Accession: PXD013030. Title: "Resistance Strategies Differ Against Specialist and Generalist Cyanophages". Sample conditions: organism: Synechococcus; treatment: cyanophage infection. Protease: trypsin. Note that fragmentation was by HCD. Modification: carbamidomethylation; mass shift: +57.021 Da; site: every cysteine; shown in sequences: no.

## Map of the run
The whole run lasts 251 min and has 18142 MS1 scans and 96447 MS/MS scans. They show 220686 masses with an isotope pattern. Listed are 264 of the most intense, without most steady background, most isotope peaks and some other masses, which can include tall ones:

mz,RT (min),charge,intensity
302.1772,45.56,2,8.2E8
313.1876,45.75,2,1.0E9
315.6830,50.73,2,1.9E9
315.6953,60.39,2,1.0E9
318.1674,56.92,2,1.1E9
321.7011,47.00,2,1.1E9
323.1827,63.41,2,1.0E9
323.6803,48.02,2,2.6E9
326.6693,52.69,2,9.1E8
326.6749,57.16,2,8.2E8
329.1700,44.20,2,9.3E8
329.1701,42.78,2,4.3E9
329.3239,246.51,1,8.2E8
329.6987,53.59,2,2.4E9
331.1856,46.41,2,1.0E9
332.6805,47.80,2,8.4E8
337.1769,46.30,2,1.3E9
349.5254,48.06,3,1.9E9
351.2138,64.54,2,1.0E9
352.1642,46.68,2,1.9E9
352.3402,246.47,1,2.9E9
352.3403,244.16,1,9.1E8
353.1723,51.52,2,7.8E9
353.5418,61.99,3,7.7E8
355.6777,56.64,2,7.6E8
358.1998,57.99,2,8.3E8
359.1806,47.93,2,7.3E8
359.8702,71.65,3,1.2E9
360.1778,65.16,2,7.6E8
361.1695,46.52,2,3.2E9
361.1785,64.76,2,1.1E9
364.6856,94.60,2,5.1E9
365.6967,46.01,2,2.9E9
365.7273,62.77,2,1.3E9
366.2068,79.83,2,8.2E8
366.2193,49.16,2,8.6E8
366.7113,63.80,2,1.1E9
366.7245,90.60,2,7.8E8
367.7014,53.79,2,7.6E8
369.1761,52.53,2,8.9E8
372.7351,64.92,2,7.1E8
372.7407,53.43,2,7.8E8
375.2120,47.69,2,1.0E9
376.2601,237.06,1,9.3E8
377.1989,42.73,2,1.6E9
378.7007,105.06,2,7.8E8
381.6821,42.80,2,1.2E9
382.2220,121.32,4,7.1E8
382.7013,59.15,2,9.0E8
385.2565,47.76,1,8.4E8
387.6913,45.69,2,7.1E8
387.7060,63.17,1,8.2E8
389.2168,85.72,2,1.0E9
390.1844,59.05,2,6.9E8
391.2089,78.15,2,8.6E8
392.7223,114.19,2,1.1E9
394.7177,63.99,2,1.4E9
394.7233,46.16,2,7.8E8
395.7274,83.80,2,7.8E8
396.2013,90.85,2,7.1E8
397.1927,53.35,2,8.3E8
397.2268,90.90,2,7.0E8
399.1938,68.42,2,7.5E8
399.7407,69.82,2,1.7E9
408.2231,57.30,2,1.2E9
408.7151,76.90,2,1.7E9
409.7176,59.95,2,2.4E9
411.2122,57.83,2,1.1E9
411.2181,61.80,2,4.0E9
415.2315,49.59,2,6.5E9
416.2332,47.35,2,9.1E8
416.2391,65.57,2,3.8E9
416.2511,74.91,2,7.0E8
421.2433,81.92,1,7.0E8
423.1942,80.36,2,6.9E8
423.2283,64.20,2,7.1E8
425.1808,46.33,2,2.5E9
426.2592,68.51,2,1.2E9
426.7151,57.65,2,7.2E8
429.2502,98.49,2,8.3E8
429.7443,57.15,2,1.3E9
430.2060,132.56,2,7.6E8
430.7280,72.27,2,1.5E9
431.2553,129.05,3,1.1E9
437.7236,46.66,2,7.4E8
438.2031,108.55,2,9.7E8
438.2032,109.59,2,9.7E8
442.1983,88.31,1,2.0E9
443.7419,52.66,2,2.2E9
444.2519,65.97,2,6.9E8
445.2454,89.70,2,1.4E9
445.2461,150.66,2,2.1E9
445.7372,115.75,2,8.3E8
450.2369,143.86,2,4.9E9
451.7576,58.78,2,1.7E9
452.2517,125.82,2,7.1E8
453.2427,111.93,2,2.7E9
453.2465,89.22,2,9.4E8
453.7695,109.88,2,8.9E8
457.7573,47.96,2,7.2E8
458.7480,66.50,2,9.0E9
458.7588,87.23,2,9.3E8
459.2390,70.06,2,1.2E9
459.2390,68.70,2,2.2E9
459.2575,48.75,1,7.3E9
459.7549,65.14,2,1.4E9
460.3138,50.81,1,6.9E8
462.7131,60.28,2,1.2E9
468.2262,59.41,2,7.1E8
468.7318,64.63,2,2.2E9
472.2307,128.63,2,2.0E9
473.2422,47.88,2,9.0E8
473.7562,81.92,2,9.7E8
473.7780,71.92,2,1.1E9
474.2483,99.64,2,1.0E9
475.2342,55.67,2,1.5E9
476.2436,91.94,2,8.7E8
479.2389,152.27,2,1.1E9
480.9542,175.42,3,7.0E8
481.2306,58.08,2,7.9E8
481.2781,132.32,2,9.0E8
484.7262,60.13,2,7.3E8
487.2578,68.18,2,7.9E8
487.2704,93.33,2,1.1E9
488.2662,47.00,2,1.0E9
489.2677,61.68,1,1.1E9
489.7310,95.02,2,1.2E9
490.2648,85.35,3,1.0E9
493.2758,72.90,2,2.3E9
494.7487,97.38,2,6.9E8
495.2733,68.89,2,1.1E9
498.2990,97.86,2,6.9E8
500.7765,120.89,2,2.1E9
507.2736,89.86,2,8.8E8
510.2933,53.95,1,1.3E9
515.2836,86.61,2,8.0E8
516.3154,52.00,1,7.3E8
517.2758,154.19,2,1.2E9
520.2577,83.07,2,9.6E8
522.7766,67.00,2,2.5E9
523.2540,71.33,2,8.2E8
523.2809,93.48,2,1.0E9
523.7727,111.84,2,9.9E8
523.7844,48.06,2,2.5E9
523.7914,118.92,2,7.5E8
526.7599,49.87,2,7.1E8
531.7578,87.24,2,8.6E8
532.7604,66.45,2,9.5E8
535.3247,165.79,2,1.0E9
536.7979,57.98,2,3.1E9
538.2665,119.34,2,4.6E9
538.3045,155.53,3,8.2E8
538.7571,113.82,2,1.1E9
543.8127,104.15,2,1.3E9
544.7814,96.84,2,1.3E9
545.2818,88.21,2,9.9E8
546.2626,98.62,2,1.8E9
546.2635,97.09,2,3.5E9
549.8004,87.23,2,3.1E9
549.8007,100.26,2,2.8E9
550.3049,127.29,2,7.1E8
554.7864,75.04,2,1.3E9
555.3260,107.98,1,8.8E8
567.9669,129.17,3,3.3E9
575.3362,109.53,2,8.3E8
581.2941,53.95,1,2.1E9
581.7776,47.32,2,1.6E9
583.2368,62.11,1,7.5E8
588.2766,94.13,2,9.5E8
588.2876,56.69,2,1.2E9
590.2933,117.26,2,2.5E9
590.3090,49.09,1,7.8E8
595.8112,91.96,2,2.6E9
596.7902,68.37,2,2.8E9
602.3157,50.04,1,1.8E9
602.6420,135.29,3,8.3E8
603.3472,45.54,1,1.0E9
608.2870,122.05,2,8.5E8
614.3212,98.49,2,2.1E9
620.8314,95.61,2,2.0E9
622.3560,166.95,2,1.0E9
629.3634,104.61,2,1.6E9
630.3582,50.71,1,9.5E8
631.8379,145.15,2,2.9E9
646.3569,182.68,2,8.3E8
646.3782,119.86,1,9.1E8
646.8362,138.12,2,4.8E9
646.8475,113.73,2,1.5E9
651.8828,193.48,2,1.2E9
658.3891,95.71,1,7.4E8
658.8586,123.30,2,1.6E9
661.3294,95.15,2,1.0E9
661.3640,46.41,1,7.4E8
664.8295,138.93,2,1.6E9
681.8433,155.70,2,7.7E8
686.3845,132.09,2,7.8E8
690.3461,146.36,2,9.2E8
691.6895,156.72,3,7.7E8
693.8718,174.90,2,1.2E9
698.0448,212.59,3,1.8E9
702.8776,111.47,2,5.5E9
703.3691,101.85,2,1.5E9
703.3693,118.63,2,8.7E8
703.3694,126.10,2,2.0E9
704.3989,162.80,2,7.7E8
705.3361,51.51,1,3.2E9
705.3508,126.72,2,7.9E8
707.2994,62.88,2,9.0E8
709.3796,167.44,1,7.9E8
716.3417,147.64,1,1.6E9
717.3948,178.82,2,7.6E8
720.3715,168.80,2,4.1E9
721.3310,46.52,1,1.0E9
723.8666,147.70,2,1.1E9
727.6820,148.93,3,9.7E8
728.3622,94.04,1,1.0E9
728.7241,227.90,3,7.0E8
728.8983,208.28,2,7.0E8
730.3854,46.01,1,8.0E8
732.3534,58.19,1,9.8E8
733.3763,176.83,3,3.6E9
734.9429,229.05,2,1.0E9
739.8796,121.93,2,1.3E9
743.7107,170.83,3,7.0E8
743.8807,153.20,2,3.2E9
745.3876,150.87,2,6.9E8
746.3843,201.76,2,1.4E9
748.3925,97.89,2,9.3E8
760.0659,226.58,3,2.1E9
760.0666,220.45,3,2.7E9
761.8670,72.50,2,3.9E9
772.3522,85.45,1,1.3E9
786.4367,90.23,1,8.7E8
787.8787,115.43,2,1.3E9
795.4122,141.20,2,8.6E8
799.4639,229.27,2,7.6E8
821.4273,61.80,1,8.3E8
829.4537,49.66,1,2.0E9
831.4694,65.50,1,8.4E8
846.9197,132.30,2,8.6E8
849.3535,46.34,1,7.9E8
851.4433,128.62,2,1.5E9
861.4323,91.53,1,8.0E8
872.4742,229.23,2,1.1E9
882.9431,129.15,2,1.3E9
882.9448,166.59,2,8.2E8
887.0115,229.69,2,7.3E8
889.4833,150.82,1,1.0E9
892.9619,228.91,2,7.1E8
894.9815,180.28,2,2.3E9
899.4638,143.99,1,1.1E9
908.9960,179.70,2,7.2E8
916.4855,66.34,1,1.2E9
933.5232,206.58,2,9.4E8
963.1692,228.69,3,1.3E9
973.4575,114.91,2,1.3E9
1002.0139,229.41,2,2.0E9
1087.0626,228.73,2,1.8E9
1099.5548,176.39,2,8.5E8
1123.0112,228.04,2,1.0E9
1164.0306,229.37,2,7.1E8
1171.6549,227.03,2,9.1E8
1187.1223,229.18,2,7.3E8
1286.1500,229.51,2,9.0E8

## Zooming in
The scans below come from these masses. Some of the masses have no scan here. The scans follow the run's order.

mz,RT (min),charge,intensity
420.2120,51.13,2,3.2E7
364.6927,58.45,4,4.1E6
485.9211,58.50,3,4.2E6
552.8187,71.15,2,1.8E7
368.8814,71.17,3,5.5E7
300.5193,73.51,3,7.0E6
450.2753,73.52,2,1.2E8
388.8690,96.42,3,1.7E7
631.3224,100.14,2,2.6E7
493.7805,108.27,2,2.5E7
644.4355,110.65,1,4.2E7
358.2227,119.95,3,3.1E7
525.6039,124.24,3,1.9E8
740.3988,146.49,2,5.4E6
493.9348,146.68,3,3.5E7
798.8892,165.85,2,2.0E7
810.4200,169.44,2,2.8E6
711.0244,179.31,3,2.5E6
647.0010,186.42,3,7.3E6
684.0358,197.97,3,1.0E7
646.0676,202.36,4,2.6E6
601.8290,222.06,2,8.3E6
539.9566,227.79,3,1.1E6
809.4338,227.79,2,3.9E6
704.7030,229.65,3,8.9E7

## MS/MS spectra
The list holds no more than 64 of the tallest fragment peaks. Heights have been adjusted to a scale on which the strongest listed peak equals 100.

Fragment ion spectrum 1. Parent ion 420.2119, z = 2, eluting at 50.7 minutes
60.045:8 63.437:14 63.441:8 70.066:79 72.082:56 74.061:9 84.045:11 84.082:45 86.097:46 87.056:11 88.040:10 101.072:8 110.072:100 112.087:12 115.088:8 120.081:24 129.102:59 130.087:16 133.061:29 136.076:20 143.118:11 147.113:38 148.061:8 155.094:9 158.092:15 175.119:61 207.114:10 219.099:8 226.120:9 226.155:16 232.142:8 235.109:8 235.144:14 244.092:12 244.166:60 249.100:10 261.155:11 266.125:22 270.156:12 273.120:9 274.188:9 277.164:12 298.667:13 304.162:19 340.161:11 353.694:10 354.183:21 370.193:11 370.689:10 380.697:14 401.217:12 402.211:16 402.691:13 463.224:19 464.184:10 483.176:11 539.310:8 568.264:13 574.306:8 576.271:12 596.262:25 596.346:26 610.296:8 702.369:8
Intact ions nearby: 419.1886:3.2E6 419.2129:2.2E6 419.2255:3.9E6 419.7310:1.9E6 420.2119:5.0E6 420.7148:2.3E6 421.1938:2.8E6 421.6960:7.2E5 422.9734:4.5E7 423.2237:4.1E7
Identified fragments:
147.113	y1
244.166	y2
574.306	y5
266.125	b2
483.176	b4
596.262	b5
129.102	y1-H2O
130.087	y1-NH3
226.155	y2-H2O
249.100	b2-NH3
568.264	a5
70.066	P immonium
84.045	Q-NH3 immonium
84.082	K-NH3 immonium
86.097	L/I immonium
101.072	Q immonium
110.072	H immonium
Possible sequences:
1) HQCGLPK	98%

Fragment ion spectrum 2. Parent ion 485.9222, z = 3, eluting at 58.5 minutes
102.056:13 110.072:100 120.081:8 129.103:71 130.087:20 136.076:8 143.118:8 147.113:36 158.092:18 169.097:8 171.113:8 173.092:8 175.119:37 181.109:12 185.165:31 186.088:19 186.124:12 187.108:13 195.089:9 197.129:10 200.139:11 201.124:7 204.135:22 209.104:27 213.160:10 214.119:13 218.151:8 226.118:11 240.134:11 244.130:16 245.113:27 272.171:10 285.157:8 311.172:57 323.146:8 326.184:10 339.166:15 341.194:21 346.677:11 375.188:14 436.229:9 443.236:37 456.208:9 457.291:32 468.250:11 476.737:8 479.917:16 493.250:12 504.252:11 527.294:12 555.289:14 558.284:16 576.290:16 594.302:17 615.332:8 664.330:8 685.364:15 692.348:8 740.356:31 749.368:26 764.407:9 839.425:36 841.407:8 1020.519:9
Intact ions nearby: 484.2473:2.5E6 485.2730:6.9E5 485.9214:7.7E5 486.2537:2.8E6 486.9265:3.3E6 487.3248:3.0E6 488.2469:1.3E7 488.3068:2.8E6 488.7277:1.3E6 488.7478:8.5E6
Identified fragments:
147.113	y1
204.135	y2
341.194	y3
555.289	y5
692.348	y6
346.677	y6++
749.368	y7
375.188	y7++
1020.519	y10
209.104	b2
323.146	b3
436.229	b4
493.250	b5
594.302	b6
764.407	b8
558.284	b11++
129.103	y1-H2O
130.087	y1-NH3
186.124	y2-H2O
187.108	y2-NH3
576.290	b6-H2O
181.109	a2
479.917	precursor-H2O+++
285.157	int(NIG)
110.072	H immonium
Possible sequences:
1) HANIGTIGHVDHGK	99%

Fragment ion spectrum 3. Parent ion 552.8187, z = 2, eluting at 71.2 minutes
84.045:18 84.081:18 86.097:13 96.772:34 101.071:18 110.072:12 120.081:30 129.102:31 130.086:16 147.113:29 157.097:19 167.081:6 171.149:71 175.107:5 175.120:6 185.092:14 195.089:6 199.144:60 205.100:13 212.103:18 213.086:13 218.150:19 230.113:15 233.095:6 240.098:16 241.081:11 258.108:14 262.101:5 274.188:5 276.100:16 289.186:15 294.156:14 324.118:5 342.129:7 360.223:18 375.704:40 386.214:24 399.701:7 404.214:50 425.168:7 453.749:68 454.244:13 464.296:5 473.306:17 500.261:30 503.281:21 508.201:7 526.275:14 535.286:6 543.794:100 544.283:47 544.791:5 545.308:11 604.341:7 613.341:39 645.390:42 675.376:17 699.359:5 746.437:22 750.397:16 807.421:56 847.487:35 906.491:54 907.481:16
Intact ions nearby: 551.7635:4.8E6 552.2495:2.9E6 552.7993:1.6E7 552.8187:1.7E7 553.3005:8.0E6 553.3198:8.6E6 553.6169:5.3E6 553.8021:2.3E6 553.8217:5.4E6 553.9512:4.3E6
Identified fragments:
175.120	y1
386.214	y3
500.261	y4
613.341	y5
750.397	y6
375.704	y6++
807.421	y7
404.214	y7++
906.491	y8
453.749	y8++
503.281	y9++
199.144	b2
171.149	a2
129.102	int(VG-CO)
157.097	int(VG)
195.089	int(GH)
212.103	int(NP)
294.156	int(VGH)
86.097	L/I immonium
110.072	H immonium
Possible sequences:
1) VVVGHINPNR	99%

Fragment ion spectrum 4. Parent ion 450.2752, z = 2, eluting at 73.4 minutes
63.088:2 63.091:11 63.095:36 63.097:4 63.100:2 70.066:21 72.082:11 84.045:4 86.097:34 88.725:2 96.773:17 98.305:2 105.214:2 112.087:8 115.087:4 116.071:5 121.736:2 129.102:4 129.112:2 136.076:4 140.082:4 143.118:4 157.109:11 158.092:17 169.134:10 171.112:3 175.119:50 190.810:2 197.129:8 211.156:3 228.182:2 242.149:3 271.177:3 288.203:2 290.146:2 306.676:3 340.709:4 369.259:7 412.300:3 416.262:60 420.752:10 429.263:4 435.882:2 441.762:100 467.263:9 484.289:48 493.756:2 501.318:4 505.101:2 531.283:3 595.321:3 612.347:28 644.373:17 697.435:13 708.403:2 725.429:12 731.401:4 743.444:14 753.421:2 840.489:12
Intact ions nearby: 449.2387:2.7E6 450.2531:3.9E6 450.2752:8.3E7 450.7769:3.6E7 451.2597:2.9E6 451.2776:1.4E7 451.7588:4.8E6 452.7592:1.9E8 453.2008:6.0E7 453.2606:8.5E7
Identified fragments:
175.119	y1
288.203	y2
416.262	y3
531.283	y4
644.373	y5
743.444	y6
369.259	b3
484.289	b4
612.347	b5
306.676	b5++
725.429	b6
157.109	y1-H2O
158.092	y1-NH3
271.177	y2-NH3
467.263	b4-NH3
595.321	b5-NH3
708.403	b6-NH3
129.112	a1
228.182	a2
697.435	a6
441.762	precursor-NH3++
242.149	int(QI)
72.082	V immonium
84.045	Q-NH3 immonium
86.097	L/I immonium
112.087	R-NH3 immonium
Possible sequences:
1) RVLDQIR	90%
2) RVLDQLR	10%
Mass alone cannot separate the I and L versions.

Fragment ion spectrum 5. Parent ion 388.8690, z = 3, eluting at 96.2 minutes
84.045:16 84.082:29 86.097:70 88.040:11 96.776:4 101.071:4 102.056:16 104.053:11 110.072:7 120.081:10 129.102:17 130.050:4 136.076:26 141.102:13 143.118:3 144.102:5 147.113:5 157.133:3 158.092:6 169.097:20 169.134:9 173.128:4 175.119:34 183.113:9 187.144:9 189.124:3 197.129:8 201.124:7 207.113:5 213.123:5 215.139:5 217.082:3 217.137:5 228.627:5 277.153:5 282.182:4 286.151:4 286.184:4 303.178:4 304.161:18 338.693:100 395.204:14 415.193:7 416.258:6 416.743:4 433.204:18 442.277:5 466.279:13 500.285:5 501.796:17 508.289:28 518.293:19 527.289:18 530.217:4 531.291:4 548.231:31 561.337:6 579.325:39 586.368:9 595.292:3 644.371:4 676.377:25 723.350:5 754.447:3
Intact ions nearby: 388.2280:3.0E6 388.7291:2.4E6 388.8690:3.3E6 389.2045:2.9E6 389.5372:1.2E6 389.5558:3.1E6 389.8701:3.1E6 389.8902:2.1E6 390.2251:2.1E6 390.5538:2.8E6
Identified fragments:
175.119	y1
304.161	y2
433.204	y3
548.231	y4
518.293	b4
158.092	y1-NH3
286.151	y2-H2O
415.193	y3-H2O
530.217	y4-H2O
500.285	b4-H2O
84.045	E-H2O immonium
84.082	K-NH3 immonium
86.097	L/I immonium
88.040	D immonium
102.056	E immonium
120.081	F immonium
Possible sequences:
1) KFLEVDEER	99%

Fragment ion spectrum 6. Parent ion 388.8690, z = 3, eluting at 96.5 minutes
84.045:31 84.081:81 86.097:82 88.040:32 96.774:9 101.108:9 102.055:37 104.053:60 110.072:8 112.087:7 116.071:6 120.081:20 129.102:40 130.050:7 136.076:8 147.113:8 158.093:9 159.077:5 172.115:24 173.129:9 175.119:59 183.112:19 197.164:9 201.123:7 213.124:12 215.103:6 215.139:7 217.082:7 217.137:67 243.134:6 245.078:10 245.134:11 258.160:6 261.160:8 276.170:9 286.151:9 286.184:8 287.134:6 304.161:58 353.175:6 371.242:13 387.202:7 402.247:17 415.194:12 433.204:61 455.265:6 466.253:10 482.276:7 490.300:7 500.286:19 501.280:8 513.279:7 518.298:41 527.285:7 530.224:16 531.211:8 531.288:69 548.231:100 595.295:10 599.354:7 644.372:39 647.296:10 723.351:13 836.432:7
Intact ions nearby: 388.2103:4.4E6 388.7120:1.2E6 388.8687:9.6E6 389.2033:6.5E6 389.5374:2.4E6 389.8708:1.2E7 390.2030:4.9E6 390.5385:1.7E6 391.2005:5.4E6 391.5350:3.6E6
The same precursor as scan 5 and at about the same time. The peaks in common include scan 5's b4, y1, y2, y3 and y4.
Identified fragments:
175.119	y1
304.161	y2
433.204	y3
548.231	y4
647.296	y5
276.170	b2
518.298	b4
158.093	y1-NH3
286.151	y2-H2O
287.134	y2-NH3
415.194	y3-H2O
530.224	y4-H2O
258.160	b2-H2O
371.242	b3-H2O
500.286	b4-H2O
599.354	b5-H2O
101.108	a1
490.300	a4
215.103	int(VD)
215.139	int(LE-CO)
217.082	int(DE-CO)
243.134	int(LE)
245.078	int(DE)
261.160	int(FL)
84.045	E-H2O immonium
84.081	K-NH3 immonium
86.097	L/I immonium
88.040	D immonium
102.055	E immonium
112.087	R-NH3 immonium
120.081	F immonium
Possible sequences:
1) KFLEVDEER	99%

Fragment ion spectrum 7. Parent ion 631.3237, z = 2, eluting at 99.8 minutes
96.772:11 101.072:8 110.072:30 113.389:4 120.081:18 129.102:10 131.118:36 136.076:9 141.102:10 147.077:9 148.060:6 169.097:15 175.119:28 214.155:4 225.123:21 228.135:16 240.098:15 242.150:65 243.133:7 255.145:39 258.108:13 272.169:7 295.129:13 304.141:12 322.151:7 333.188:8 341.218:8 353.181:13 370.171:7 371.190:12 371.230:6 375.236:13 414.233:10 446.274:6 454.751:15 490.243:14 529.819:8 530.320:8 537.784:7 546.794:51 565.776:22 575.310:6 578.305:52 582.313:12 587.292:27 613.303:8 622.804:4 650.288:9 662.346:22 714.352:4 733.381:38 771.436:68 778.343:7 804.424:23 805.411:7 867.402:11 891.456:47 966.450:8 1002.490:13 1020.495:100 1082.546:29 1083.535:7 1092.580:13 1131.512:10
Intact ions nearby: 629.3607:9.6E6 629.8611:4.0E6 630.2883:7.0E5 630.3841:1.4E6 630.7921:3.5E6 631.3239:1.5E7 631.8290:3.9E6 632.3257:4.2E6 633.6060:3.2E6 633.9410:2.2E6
Identified fragments:
175.119	y1
333.188	y3
446.274	y4
575.310	y5
662.346	y6
733.381	y7
804.424	y8
891.456	y9
1020.495	y10
242.150	b2
371.190	b3
1002.490	y10-H2O
1131.512	y11-NH3
565.776	y11-H2O++
225.123	b2-NH3
353.181	b3-H2O
214.155	a2
622.804	precursor-NH3++
101.072	Q immonium
Possible sequences:
1) LQESAASELASR	99%

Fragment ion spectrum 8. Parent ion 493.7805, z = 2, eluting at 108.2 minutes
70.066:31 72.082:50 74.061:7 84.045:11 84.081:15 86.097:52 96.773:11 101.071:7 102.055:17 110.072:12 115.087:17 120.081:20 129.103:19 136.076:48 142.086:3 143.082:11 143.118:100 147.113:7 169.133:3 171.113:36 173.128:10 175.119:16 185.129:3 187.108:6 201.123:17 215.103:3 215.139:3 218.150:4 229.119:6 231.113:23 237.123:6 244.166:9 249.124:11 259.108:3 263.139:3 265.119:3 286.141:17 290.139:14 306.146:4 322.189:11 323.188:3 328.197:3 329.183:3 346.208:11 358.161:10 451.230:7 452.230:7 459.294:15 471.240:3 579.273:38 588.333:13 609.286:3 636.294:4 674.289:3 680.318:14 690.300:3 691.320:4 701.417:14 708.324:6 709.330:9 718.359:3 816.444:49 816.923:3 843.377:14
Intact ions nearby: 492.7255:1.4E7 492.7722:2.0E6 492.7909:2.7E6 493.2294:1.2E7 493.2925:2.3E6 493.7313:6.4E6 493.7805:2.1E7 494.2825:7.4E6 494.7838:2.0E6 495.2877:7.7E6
Identified fragments:
147.113	y1
218.150	y2
346.208	y3
459.294	y4
588.333	y5
701.417	y6
816.444	y7
171.113	b2
286.141	b3
129.103	y1-H2O
201.123	y2-NH3
328.197	y3-H2O
329.183	y3-NH3
143.118	a2
187.108	int(VD-CO)
215.103	int(VD)
229.119	int(DI)
358.161	int(DIE)
72.082	V immonium
84.045	E-H2O immonium
84.081	K-NH3 immonium
86.097	L/I immonium
101.071	Q immonium
102.055	E immonium
Possible sequences:
1) AVDIEIQAK	99%

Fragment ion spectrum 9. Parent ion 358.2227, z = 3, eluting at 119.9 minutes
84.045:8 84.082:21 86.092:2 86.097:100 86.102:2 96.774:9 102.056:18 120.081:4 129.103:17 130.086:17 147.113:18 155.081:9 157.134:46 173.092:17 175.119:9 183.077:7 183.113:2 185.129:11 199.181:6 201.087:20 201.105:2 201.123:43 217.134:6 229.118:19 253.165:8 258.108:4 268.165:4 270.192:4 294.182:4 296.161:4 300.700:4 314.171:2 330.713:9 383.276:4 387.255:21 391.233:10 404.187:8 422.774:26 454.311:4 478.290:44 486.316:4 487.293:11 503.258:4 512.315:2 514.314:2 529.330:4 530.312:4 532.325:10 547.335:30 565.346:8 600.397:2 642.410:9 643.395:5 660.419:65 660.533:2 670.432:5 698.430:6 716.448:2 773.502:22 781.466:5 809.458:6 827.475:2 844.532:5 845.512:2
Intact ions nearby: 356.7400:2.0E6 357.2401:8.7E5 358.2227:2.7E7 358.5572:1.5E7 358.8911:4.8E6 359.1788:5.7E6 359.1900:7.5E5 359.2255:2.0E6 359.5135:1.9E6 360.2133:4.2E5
Identified fragments:
147.113	y1
294.182	y2
391.233	y3
547.335	y4
660.419	y5
330.713	y5++
773.502	y6
387.255	y6++
844.532	y7
422.774	y7++
487.293	y8++
229.118	b2
129.103	y1-H2O
130.086	y1-NH3
530.312	y4-NH3
643.395	y5-NH3
478.290	y8-H2O++
201.123	a2
157.134	int(AI-CO)
173.092	int(EA-CO)
183.077	int(EA-H2O)
185.129	int(AI)
201.087	int(EA)
270.192	int(IR)
296.161	int(EAI-H2O)
314.171	int(EAI)
383.276	int(IIR)
454.311	int(AIIR)
514.314	int(IRPF)
84.045	E-H2O immonium
84.082	K-NH3 immonium
86.097	L/I immonium
102.056	E immonium
120.081	F immonium
Possible sequences:
1) VEAIIRPFK	99%

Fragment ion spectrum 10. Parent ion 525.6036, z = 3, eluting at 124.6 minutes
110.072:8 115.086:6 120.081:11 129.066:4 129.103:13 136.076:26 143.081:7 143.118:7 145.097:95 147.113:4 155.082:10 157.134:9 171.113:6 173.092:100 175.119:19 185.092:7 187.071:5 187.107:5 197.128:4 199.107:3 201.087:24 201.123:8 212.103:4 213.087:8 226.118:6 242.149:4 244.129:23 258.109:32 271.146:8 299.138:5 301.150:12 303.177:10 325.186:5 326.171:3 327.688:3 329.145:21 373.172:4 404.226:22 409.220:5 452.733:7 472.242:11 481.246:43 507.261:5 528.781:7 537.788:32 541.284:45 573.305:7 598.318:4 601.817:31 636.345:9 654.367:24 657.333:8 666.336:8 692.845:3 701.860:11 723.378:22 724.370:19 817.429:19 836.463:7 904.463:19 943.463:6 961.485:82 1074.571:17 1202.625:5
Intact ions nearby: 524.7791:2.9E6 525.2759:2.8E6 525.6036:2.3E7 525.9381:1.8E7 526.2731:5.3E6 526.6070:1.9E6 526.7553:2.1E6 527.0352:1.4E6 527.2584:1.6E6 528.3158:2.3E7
Identified fragments: -
Possible sequences: unknown

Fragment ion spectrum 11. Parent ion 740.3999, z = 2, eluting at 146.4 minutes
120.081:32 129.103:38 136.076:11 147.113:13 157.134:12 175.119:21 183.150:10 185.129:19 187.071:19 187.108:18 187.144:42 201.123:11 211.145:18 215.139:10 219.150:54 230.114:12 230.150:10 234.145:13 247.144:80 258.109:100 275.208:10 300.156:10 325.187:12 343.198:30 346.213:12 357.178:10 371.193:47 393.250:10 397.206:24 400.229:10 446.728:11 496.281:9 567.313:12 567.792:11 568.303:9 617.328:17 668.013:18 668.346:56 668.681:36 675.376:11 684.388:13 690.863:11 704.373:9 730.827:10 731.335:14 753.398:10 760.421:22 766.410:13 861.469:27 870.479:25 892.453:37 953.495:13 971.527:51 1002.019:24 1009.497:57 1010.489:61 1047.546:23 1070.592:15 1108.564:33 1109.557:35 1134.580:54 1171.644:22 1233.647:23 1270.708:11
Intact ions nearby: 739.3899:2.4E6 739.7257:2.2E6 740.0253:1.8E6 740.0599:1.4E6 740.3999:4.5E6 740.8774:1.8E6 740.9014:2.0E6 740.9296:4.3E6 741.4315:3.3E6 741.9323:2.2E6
Identified fragments:
147.113	y1
275.208	y2
760.421	y7
861.469	y8
1047.546	y9
1134.580	y10
567.792	y10++
1233.647	y11
617.328	y11++
690.863	y12++
247.144	b2
346.213	b3
129.103	y1-H2O
343.198	y6-H2O++
219.150	a2
258.109	int(GEA)
300.156	int(ALD)
371.193	int(GEAL)
120.081	F immonium
Possible sequences:
1) VFVSWTGEALDKK	99%

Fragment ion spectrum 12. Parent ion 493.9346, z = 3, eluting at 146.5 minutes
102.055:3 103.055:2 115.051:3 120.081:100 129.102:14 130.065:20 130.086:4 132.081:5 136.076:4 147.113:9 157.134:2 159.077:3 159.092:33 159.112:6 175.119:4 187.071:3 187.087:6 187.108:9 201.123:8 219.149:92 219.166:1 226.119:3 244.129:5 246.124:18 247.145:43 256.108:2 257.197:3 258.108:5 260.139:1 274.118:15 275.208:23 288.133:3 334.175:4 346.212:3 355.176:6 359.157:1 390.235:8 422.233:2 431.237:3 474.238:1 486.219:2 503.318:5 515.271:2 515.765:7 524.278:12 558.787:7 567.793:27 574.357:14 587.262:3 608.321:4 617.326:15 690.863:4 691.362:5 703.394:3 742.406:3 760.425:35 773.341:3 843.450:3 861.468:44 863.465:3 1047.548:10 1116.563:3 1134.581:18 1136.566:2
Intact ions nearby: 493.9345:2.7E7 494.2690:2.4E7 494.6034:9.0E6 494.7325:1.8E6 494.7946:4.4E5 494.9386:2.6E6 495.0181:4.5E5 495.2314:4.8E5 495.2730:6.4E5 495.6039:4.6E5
Same neutral mass as scan 11, in a different charge state and at about the same time. Shared peaks include scan 11's y2, y7, y8, y9, y10, y10++, y11++ and y12++.
Identified fragments:
147.113	y1
275.208	y2
390.235	y3
503.318	y4
574.357	y5
703.394	y6
760.425	y7
861.468	y8
431.237	y8++
1047.548	y9
524.278	y9++
1134.581	y10
567.793	y10++
617.326	y11++
690.863	y12++
247.145	b2
346.212	b3
129.102	y1-H2O
130.086	y1-NH3
257.197	y2-H2O
187.108	y3-NH3++
742.406	y7-H2O
422.233	y8-H2O++
515.271	y9-H2O++
515.765	y9-NH3++
1116.563	y10-H2O
558.787	y10-H2O++
608.321	y11-H2O++
219.149	a2
159.077	int(TG)
187.071	int(GE)
244.129	int(DK)
246.124	int(SW-CO)
256.108	int(SW-H2O)
258.108	int(GEA)
260.139	int(WT-CO)
274.118	int(SW)
288.133	int(WT)
334.175	int(FVS)
359.157	int(TGEA)
474.238	int(VSWT)
102.055	E immonium
120.081	F immonium
159.092	W immonium
691.362	y12++ M+1
Possible sequences:
1) VFVSWTGEALDKK	99%

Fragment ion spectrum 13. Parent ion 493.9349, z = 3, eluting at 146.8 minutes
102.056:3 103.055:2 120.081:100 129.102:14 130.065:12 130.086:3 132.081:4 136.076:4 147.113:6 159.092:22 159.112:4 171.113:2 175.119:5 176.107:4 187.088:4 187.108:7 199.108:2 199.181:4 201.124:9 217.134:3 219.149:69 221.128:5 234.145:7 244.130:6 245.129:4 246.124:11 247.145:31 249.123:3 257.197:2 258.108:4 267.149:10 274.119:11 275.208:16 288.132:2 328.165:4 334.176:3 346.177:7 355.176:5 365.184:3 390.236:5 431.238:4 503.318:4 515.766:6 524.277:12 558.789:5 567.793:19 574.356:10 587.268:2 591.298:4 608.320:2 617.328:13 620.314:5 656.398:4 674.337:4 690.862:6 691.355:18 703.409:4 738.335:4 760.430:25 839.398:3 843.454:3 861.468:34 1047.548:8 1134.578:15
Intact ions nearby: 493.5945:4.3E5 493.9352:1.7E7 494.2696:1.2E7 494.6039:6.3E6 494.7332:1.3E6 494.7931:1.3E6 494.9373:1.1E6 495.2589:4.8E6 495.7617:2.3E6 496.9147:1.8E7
The same precursor as scan 12 and at about the same time. The peaks in common include scan 12's y8, y8++, y9, y9++, y10, y10++, y11++ and y12++.
Identified fragments:
147.113	y1
275.208	y2
390.236	y3
503.318	y4
574.356	y5
861.468	y8
431.238	y8++
1047.548	y9
524.277	y9++
1134.578	y10
567.793	y10++
617.328	y11++
690.862	y12++
247.145	b2
129.102	y1-H2O
130.086	y1-NH3
257.197	y2-H2O
187.108	y3-NH3++
843.454	y8-H2O
515.766	y9-NH3++
558.789	y10-H2O++
608.320	y11-H2O++
219.149	a2
244.130	int(DK)
246.124	int(SW-CO)
258.108	int(GEA)
274.119	int(SW)
288.132	int(WT)
334.176	int(FVS)
102.056	E immonium
120.081	F immonium
159.092	W immonium
Possible sequences:
1) VFVSWTGEALDKK	99%

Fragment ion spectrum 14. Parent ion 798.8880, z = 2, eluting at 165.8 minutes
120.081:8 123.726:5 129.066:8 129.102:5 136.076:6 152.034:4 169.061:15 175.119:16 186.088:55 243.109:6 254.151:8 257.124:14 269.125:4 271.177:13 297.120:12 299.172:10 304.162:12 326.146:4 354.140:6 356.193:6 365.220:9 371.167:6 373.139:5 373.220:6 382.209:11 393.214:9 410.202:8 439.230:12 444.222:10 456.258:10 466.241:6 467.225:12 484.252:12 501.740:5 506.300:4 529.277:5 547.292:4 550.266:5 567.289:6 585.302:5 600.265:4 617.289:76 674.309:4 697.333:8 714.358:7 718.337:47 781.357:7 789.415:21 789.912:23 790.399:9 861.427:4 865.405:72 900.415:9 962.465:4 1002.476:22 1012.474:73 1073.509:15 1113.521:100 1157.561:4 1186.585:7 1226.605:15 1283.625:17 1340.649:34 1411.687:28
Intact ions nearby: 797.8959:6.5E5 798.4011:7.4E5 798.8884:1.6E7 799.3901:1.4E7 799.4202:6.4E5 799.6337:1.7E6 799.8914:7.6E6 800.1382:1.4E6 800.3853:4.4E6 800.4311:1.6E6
Identified fragments:
175.119	y1
304.162	y2
617.289	y5
718.337	y6
865.405	y7
1012.474	y8
1113.521	y9
1226.605	y10
1283.625	y11
1340.649	y12
1411.687	y13
186.088	b2
257.124	b3
371.167	b5
484.252	b6
585.302	b7
600.265	y5-NH3
169.061	b2-NH3
297.120	b4-NH3
354.140	b5-NH3
466.241	b6-H2O
467.225	b6-NH3
567.289	b7-H2O
714.358	b8-H2O
861.427	b9-H2O
962.465	b10-H2O
456.258	a6
129.066	int(AG)
299.172	int(AGGL)
120.081	F immonium
Possible sequences:
1) GQAGGLTFFTPSEER	99%

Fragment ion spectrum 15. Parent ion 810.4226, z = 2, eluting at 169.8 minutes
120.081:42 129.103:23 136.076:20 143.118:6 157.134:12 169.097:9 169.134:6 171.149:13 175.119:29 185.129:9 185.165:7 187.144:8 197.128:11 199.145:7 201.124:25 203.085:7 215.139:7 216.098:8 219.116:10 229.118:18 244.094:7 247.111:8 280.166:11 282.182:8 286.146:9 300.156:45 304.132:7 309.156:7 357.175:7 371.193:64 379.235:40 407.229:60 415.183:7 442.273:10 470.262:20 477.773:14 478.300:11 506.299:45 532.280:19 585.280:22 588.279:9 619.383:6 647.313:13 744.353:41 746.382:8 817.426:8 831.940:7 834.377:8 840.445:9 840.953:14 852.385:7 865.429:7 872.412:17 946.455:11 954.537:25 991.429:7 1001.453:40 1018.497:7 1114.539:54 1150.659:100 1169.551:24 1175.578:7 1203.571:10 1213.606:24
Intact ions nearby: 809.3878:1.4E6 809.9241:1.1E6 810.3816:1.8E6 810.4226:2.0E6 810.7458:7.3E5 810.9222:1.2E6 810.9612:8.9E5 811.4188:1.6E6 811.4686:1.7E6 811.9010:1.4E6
Identified fragments:
175.119	y1
744.353	y6
872.412	y7
1001.453	y8
1114.539	y9
1213.606	y10
407.229	b4
506.299	b5
619.383	b6
280.166	a3
379.235	a4
478.300	a5
371.193	int(IEQ)
470.262	int(VIEQ)
Possible sequences:
1) [Gln->pyro-Glu]-QPVVVIEQPDEVER	99%

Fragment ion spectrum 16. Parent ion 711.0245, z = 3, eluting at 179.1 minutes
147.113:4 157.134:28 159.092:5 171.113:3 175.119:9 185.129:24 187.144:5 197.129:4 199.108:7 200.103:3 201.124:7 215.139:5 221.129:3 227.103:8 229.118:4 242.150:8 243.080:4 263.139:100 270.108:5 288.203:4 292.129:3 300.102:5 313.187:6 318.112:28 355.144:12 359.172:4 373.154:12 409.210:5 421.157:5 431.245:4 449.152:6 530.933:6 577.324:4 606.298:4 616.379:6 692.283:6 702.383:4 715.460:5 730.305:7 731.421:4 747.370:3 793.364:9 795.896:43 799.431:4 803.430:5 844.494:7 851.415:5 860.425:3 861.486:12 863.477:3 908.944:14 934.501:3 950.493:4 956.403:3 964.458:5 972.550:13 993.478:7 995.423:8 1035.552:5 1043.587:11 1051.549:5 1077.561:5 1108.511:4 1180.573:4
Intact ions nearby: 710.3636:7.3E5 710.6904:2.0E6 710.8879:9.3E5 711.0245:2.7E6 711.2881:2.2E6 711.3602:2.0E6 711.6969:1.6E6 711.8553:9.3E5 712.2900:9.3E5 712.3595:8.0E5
Identified fragments:
147.113	y1
409.210	y3
861.486	y7
431.245	y7++
1077.561	y9
747.370	y13++
795.896	y14++
860.425	y15++
908.944	y16++
606.298	y16+++
185.129	b2
851.415	y15-H2O++
964.458	y17-H2O++
157.134	a2
270.108	int(PGD)
Possible sequences:
1) ALEPEPGDMLTDPQKVFDK isolated at M+1	99%

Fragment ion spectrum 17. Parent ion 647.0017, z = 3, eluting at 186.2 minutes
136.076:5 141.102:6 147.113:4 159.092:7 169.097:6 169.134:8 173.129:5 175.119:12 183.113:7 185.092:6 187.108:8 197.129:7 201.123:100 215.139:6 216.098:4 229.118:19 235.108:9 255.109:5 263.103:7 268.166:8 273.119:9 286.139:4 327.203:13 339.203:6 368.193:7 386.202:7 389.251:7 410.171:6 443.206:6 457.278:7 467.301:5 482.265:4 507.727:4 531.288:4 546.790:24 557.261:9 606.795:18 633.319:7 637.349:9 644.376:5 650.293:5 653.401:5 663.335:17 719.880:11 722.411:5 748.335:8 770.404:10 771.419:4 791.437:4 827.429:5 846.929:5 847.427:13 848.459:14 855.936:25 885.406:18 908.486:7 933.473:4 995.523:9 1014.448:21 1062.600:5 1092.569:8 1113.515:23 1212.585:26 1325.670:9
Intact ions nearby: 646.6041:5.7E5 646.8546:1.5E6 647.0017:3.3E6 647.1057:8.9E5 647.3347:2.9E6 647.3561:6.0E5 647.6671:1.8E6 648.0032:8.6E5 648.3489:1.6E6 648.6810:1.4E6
Identified fragments:
175.119	y1
389.251	y3
633.319	y5
885.406	y7
443.206	y7++
1014.448	y8
507.727	y8++
1113.515	y9
557.261	y9++
1212.585	y10
606.795	y10++
1325.670	y11
663.335	y11++
719.880	y12++
770.404	y13++
827.429	y14++
855.936	y15++
229.118	b2
286.139	b3
846.929	y15-H2O++
847.427	y15-NH3++
201.123	a2
197.129	int(TL-H2O)
215.139	int(TL)
216.098	int(NT)
255.109	int(GNT-H2O)
273.119	int(GNT)
386.202	int(LGNT)
Possible sequences:
1) DLGNTLIVVEHDEDTIR	50%
2) DLGNTLLVVEHDEDTIR	50%
Mass alone cannot separate the I and L versions.

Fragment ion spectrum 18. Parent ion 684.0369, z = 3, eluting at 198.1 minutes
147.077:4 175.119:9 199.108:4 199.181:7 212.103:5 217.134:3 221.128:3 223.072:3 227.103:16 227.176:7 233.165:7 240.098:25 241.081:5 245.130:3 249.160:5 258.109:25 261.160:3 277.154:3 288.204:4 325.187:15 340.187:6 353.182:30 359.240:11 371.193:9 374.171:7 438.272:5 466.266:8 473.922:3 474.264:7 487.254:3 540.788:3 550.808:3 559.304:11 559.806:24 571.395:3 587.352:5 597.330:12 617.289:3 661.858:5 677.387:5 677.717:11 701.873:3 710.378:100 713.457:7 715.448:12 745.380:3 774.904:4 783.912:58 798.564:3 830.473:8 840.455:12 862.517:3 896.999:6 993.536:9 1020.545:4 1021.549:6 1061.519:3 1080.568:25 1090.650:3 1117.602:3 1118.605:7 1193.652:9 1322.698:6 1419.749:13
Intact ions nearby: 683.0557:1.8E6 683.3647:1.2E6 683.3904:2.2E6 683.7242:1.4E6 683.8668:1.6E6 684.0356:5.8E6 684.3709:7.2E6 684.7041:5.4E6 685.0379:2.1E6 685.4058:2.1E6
Identified fragments: -
Possible sequences: no reliable match

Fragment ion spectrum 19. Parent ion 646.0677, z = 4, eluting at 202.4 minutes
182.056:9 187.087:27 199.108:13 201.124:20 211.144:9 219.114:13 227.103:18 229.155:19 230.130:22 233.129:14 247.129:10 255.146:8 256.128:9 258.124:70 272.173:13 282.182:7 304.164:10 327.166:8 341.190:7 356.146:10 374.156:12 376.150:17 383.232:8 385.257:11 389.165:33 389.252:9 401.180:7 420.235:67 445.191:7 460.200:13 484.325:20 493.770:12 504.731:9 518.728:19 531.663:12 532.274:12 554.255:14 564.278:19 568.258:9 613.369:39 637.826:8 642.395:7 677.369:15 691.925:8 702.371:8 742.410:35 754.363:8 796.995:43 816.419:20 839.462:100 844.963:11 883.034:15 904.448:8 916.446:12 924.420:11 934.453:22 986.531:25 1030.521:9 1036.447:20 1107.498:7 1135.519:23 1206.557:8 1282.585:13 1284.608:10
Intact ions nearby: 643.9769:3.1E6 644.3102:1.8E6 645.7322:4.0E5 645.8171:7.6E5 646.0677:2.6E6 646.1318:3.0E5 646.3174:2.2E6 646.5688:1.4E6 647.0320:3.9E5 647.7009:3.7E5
Identified fragments:
272.173	y2
385.257	y3
484.325	y4
613.369	y5
742.410	y6
839.462	y7
420.235	y7++
986.531	y8
493.770	y8++
258.124	b2
389.165	b3
460.200	b4
255.146	y2-NH3
230.130	a2
199.108	int(PE-CO)
211.144	int(LP)
227.103	int(PE)
356.146	int(PEE)
Possible sequences:
1) AWMAPADQPHENFVFPEEVLPR isolated at M+1	90%

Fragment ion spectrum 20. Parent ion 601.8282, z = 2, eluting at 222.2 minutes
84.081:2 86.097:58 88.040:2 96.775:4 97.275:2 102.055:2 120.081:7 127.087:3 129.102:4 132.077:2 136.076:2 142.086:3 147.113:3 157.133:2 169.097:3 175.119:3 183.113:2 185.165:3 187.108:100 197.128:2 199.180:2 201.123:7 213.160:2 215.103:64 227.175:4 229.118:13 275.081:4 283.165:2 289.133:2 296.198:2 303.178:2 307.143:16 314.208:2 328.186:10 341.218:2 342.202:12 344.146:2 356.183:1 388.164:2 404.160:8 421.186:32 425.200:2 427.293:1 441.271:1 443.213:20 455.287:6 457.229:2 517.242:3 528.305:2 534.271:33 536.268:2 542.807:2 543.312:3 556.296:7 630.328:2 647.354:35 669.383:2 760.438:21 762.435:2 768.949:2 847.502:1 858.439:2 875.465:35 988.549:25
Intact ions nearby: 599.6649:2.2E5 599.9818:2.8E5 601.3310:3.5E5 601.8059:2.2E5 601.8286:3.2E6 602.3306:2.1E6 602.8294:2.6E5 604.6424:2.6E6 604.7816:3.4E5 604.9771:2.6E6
Identified fragments:
147.113	y1
307.143	y2
421.186	y3
534.271	y4
647.354	y5
760.438	y6
875.465	y7
988.549	y8
215.103	b2
328.186	b3
443.213	b4
556.296	b5
669.383	b6
129.102	y1-H2O
289.133	y2-H2O
404.160	y3-NH3
517.242	y4-NH3
630.328	y5-NH3
858.439	y7-NH3
425.200	b4-H2O
88.040	a1
187.108	a2
528.305	a5
185.165	int(VL-CO)
199.180	int(IL-CO)
201.123	int(LD-CO)
213.160	int(VL)
227.175	int(IL)
229.118	int(LD)
275.081	int(NC)
341.218	int(LLN)
342.202	int(LDI)
388.164	int(LNC)
441.271	int(VLDI)
455.287	int(LDIL)
84.081	K-NH3 immonium
86.097	L/I immonium
Possible sequences:
1) DVLDILLNCK	99%

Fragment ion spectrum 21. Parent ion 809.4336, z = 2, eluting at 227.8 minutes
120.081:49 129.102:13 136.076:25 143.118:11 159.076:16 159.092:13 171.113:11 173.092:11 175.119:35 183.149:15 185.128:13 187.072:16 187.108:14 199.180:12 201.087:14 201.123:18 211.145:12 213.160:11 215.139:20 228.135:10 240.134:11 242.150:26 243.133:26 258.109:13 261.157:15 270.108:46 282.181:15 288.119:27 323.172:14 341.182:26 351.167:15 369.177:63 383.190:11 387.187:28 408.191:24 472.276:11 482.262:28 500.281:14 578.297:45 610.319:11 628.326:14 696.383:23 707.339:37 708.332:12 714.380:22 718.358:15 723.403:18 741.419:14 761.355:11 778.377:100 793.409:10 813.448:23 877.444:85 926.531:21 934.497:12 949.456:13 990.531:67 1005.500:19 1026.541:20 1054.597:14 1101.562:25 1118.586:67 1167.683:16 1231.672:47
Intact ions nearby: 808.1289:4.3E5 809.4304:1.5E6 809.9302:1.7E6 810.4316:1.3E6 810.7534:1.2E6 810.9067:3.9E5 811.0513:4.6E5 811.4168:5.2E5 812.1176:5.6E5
Identified fragments:
261.157	y2
408.191	y3
578.297	y5
707.339	y6
778.377	y7
877.444	y8
990.531	y9
1118.586	y10
1231.672	y11
201.087	b2
288.119	b3
387.187	b4
628.326	b6
741.419	b7
129.102	y1-H2O
714.380	y7-CH4SO
761.355	y7-NH3
813.448	y8-CH4SO
926.531	y9-CH4SO
1101.562	y10-NH3
270.108	b3-H2O
369.177	b4-H2O
482.262	b5-H2O
610.319	b6-H2O
723.403	b7-H2O
173.092	a2
143.118	int(VA-CO)
159.076	int(AS)
171.113	int(VA)
187.072	int(EG)
187.108	int(SV)
213.160	int(VL)
242.150	int(LQ)
258.109	int(AEG)
Possible sequences:
1) EASVLQLVAEGLM[Oxidation]NK	99%

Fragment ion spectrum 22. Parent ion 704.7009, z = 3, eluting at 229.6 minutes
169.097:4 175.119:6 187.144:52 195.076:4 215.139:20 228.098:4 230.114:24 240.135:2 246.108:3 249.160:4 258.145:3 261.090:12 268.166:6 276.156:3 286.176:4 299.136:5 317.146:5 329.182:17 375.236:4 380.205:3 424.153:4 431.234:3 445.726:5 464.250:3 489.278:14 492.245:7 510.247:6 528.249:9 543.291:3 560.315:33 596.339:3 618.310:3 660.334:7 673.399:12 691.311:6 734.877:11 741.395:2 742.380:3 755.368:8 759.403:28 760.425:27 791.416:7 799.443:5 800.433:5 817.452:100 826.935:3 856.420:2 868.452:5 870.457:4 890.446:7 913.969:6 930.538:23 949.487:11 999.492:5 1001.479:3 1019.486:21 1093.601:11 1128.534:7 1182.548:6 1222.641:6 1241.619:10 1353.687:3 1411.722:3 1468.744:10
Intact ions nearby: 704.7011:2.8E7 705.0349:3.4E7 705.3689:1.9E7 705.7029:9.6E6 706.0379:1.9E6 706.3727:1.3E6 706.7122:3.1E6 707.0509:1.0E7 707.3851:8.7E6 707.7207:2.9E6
Identified fragments:
276.156	y2
618.310	y5
755.368	y6
868.452	y7
999.492	y8
1128.534	y9
1241.619	y10
1411.722	y12
1468.744	y13
734.877	y13++
791.416	y14++
826.935	y15++
870.457	y16++
913.969	y17++
949.487	y18++
215.139	b2
286.176	b3
258.145	y2-H2O
268.166	b3-H2O
187.144	a2
228.098	int(ASS-H2O)
246.108	int(ASS)
317.146	int(ASSA)
329.182	int(SAIG)
Possible sequences:
1) TLASSAIGGILEMIHNVEEK	90%

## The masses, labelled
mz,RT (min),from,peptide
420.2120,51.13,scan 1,HQCGLPK
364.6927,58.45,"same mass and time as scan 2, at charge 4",HANIGTIGHVDHGK
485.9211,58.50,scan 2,HANIGTIGHVDHGK
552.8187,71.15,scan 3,VVVGHINPNR
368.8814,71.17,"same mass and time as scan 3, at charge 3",VVVGHINPNR
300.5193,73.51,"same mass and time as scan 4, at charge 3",RVLDQIR
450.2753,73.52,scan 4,RVLDQIR
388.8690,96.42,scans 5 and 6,KFLEVDEER
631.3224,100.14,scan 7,LQESAASELASR
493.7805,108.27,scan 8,AVDIEIQAK
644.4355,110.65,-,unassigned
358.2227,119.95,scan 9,VEAIIRPFK
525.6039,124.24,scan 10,unassigned
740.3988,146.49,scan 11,VFVSWTGEALDKK
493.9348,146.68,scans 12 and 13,VFVSWTGEALDKK
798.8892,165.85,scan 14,GQAGGLTFFTPSEER
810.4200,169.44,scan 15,[Gln->pyro-Glu]-QPVVVIEQPDEVER
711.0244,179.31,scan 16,ALEPEPGDMLTDPQKVFDK isolated at M+1
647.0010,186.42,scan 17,DLGNTLIVVEHDEDTIR (I or L uncertain)
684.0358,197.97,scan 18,unassigned
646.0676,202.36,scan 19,AWMAPADQPHENFVFPEEVLPR isolated at M+1
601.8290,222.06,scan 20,DVLDILLNCK
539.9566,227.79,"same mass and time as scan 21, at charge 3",EASVLQLVAEGLM[Oxidation]NK
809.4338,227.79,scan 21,EASVLQLVAEGLM[Oxidation]NK
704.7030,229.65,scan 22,TLASSAIGGILEMIHNVEEK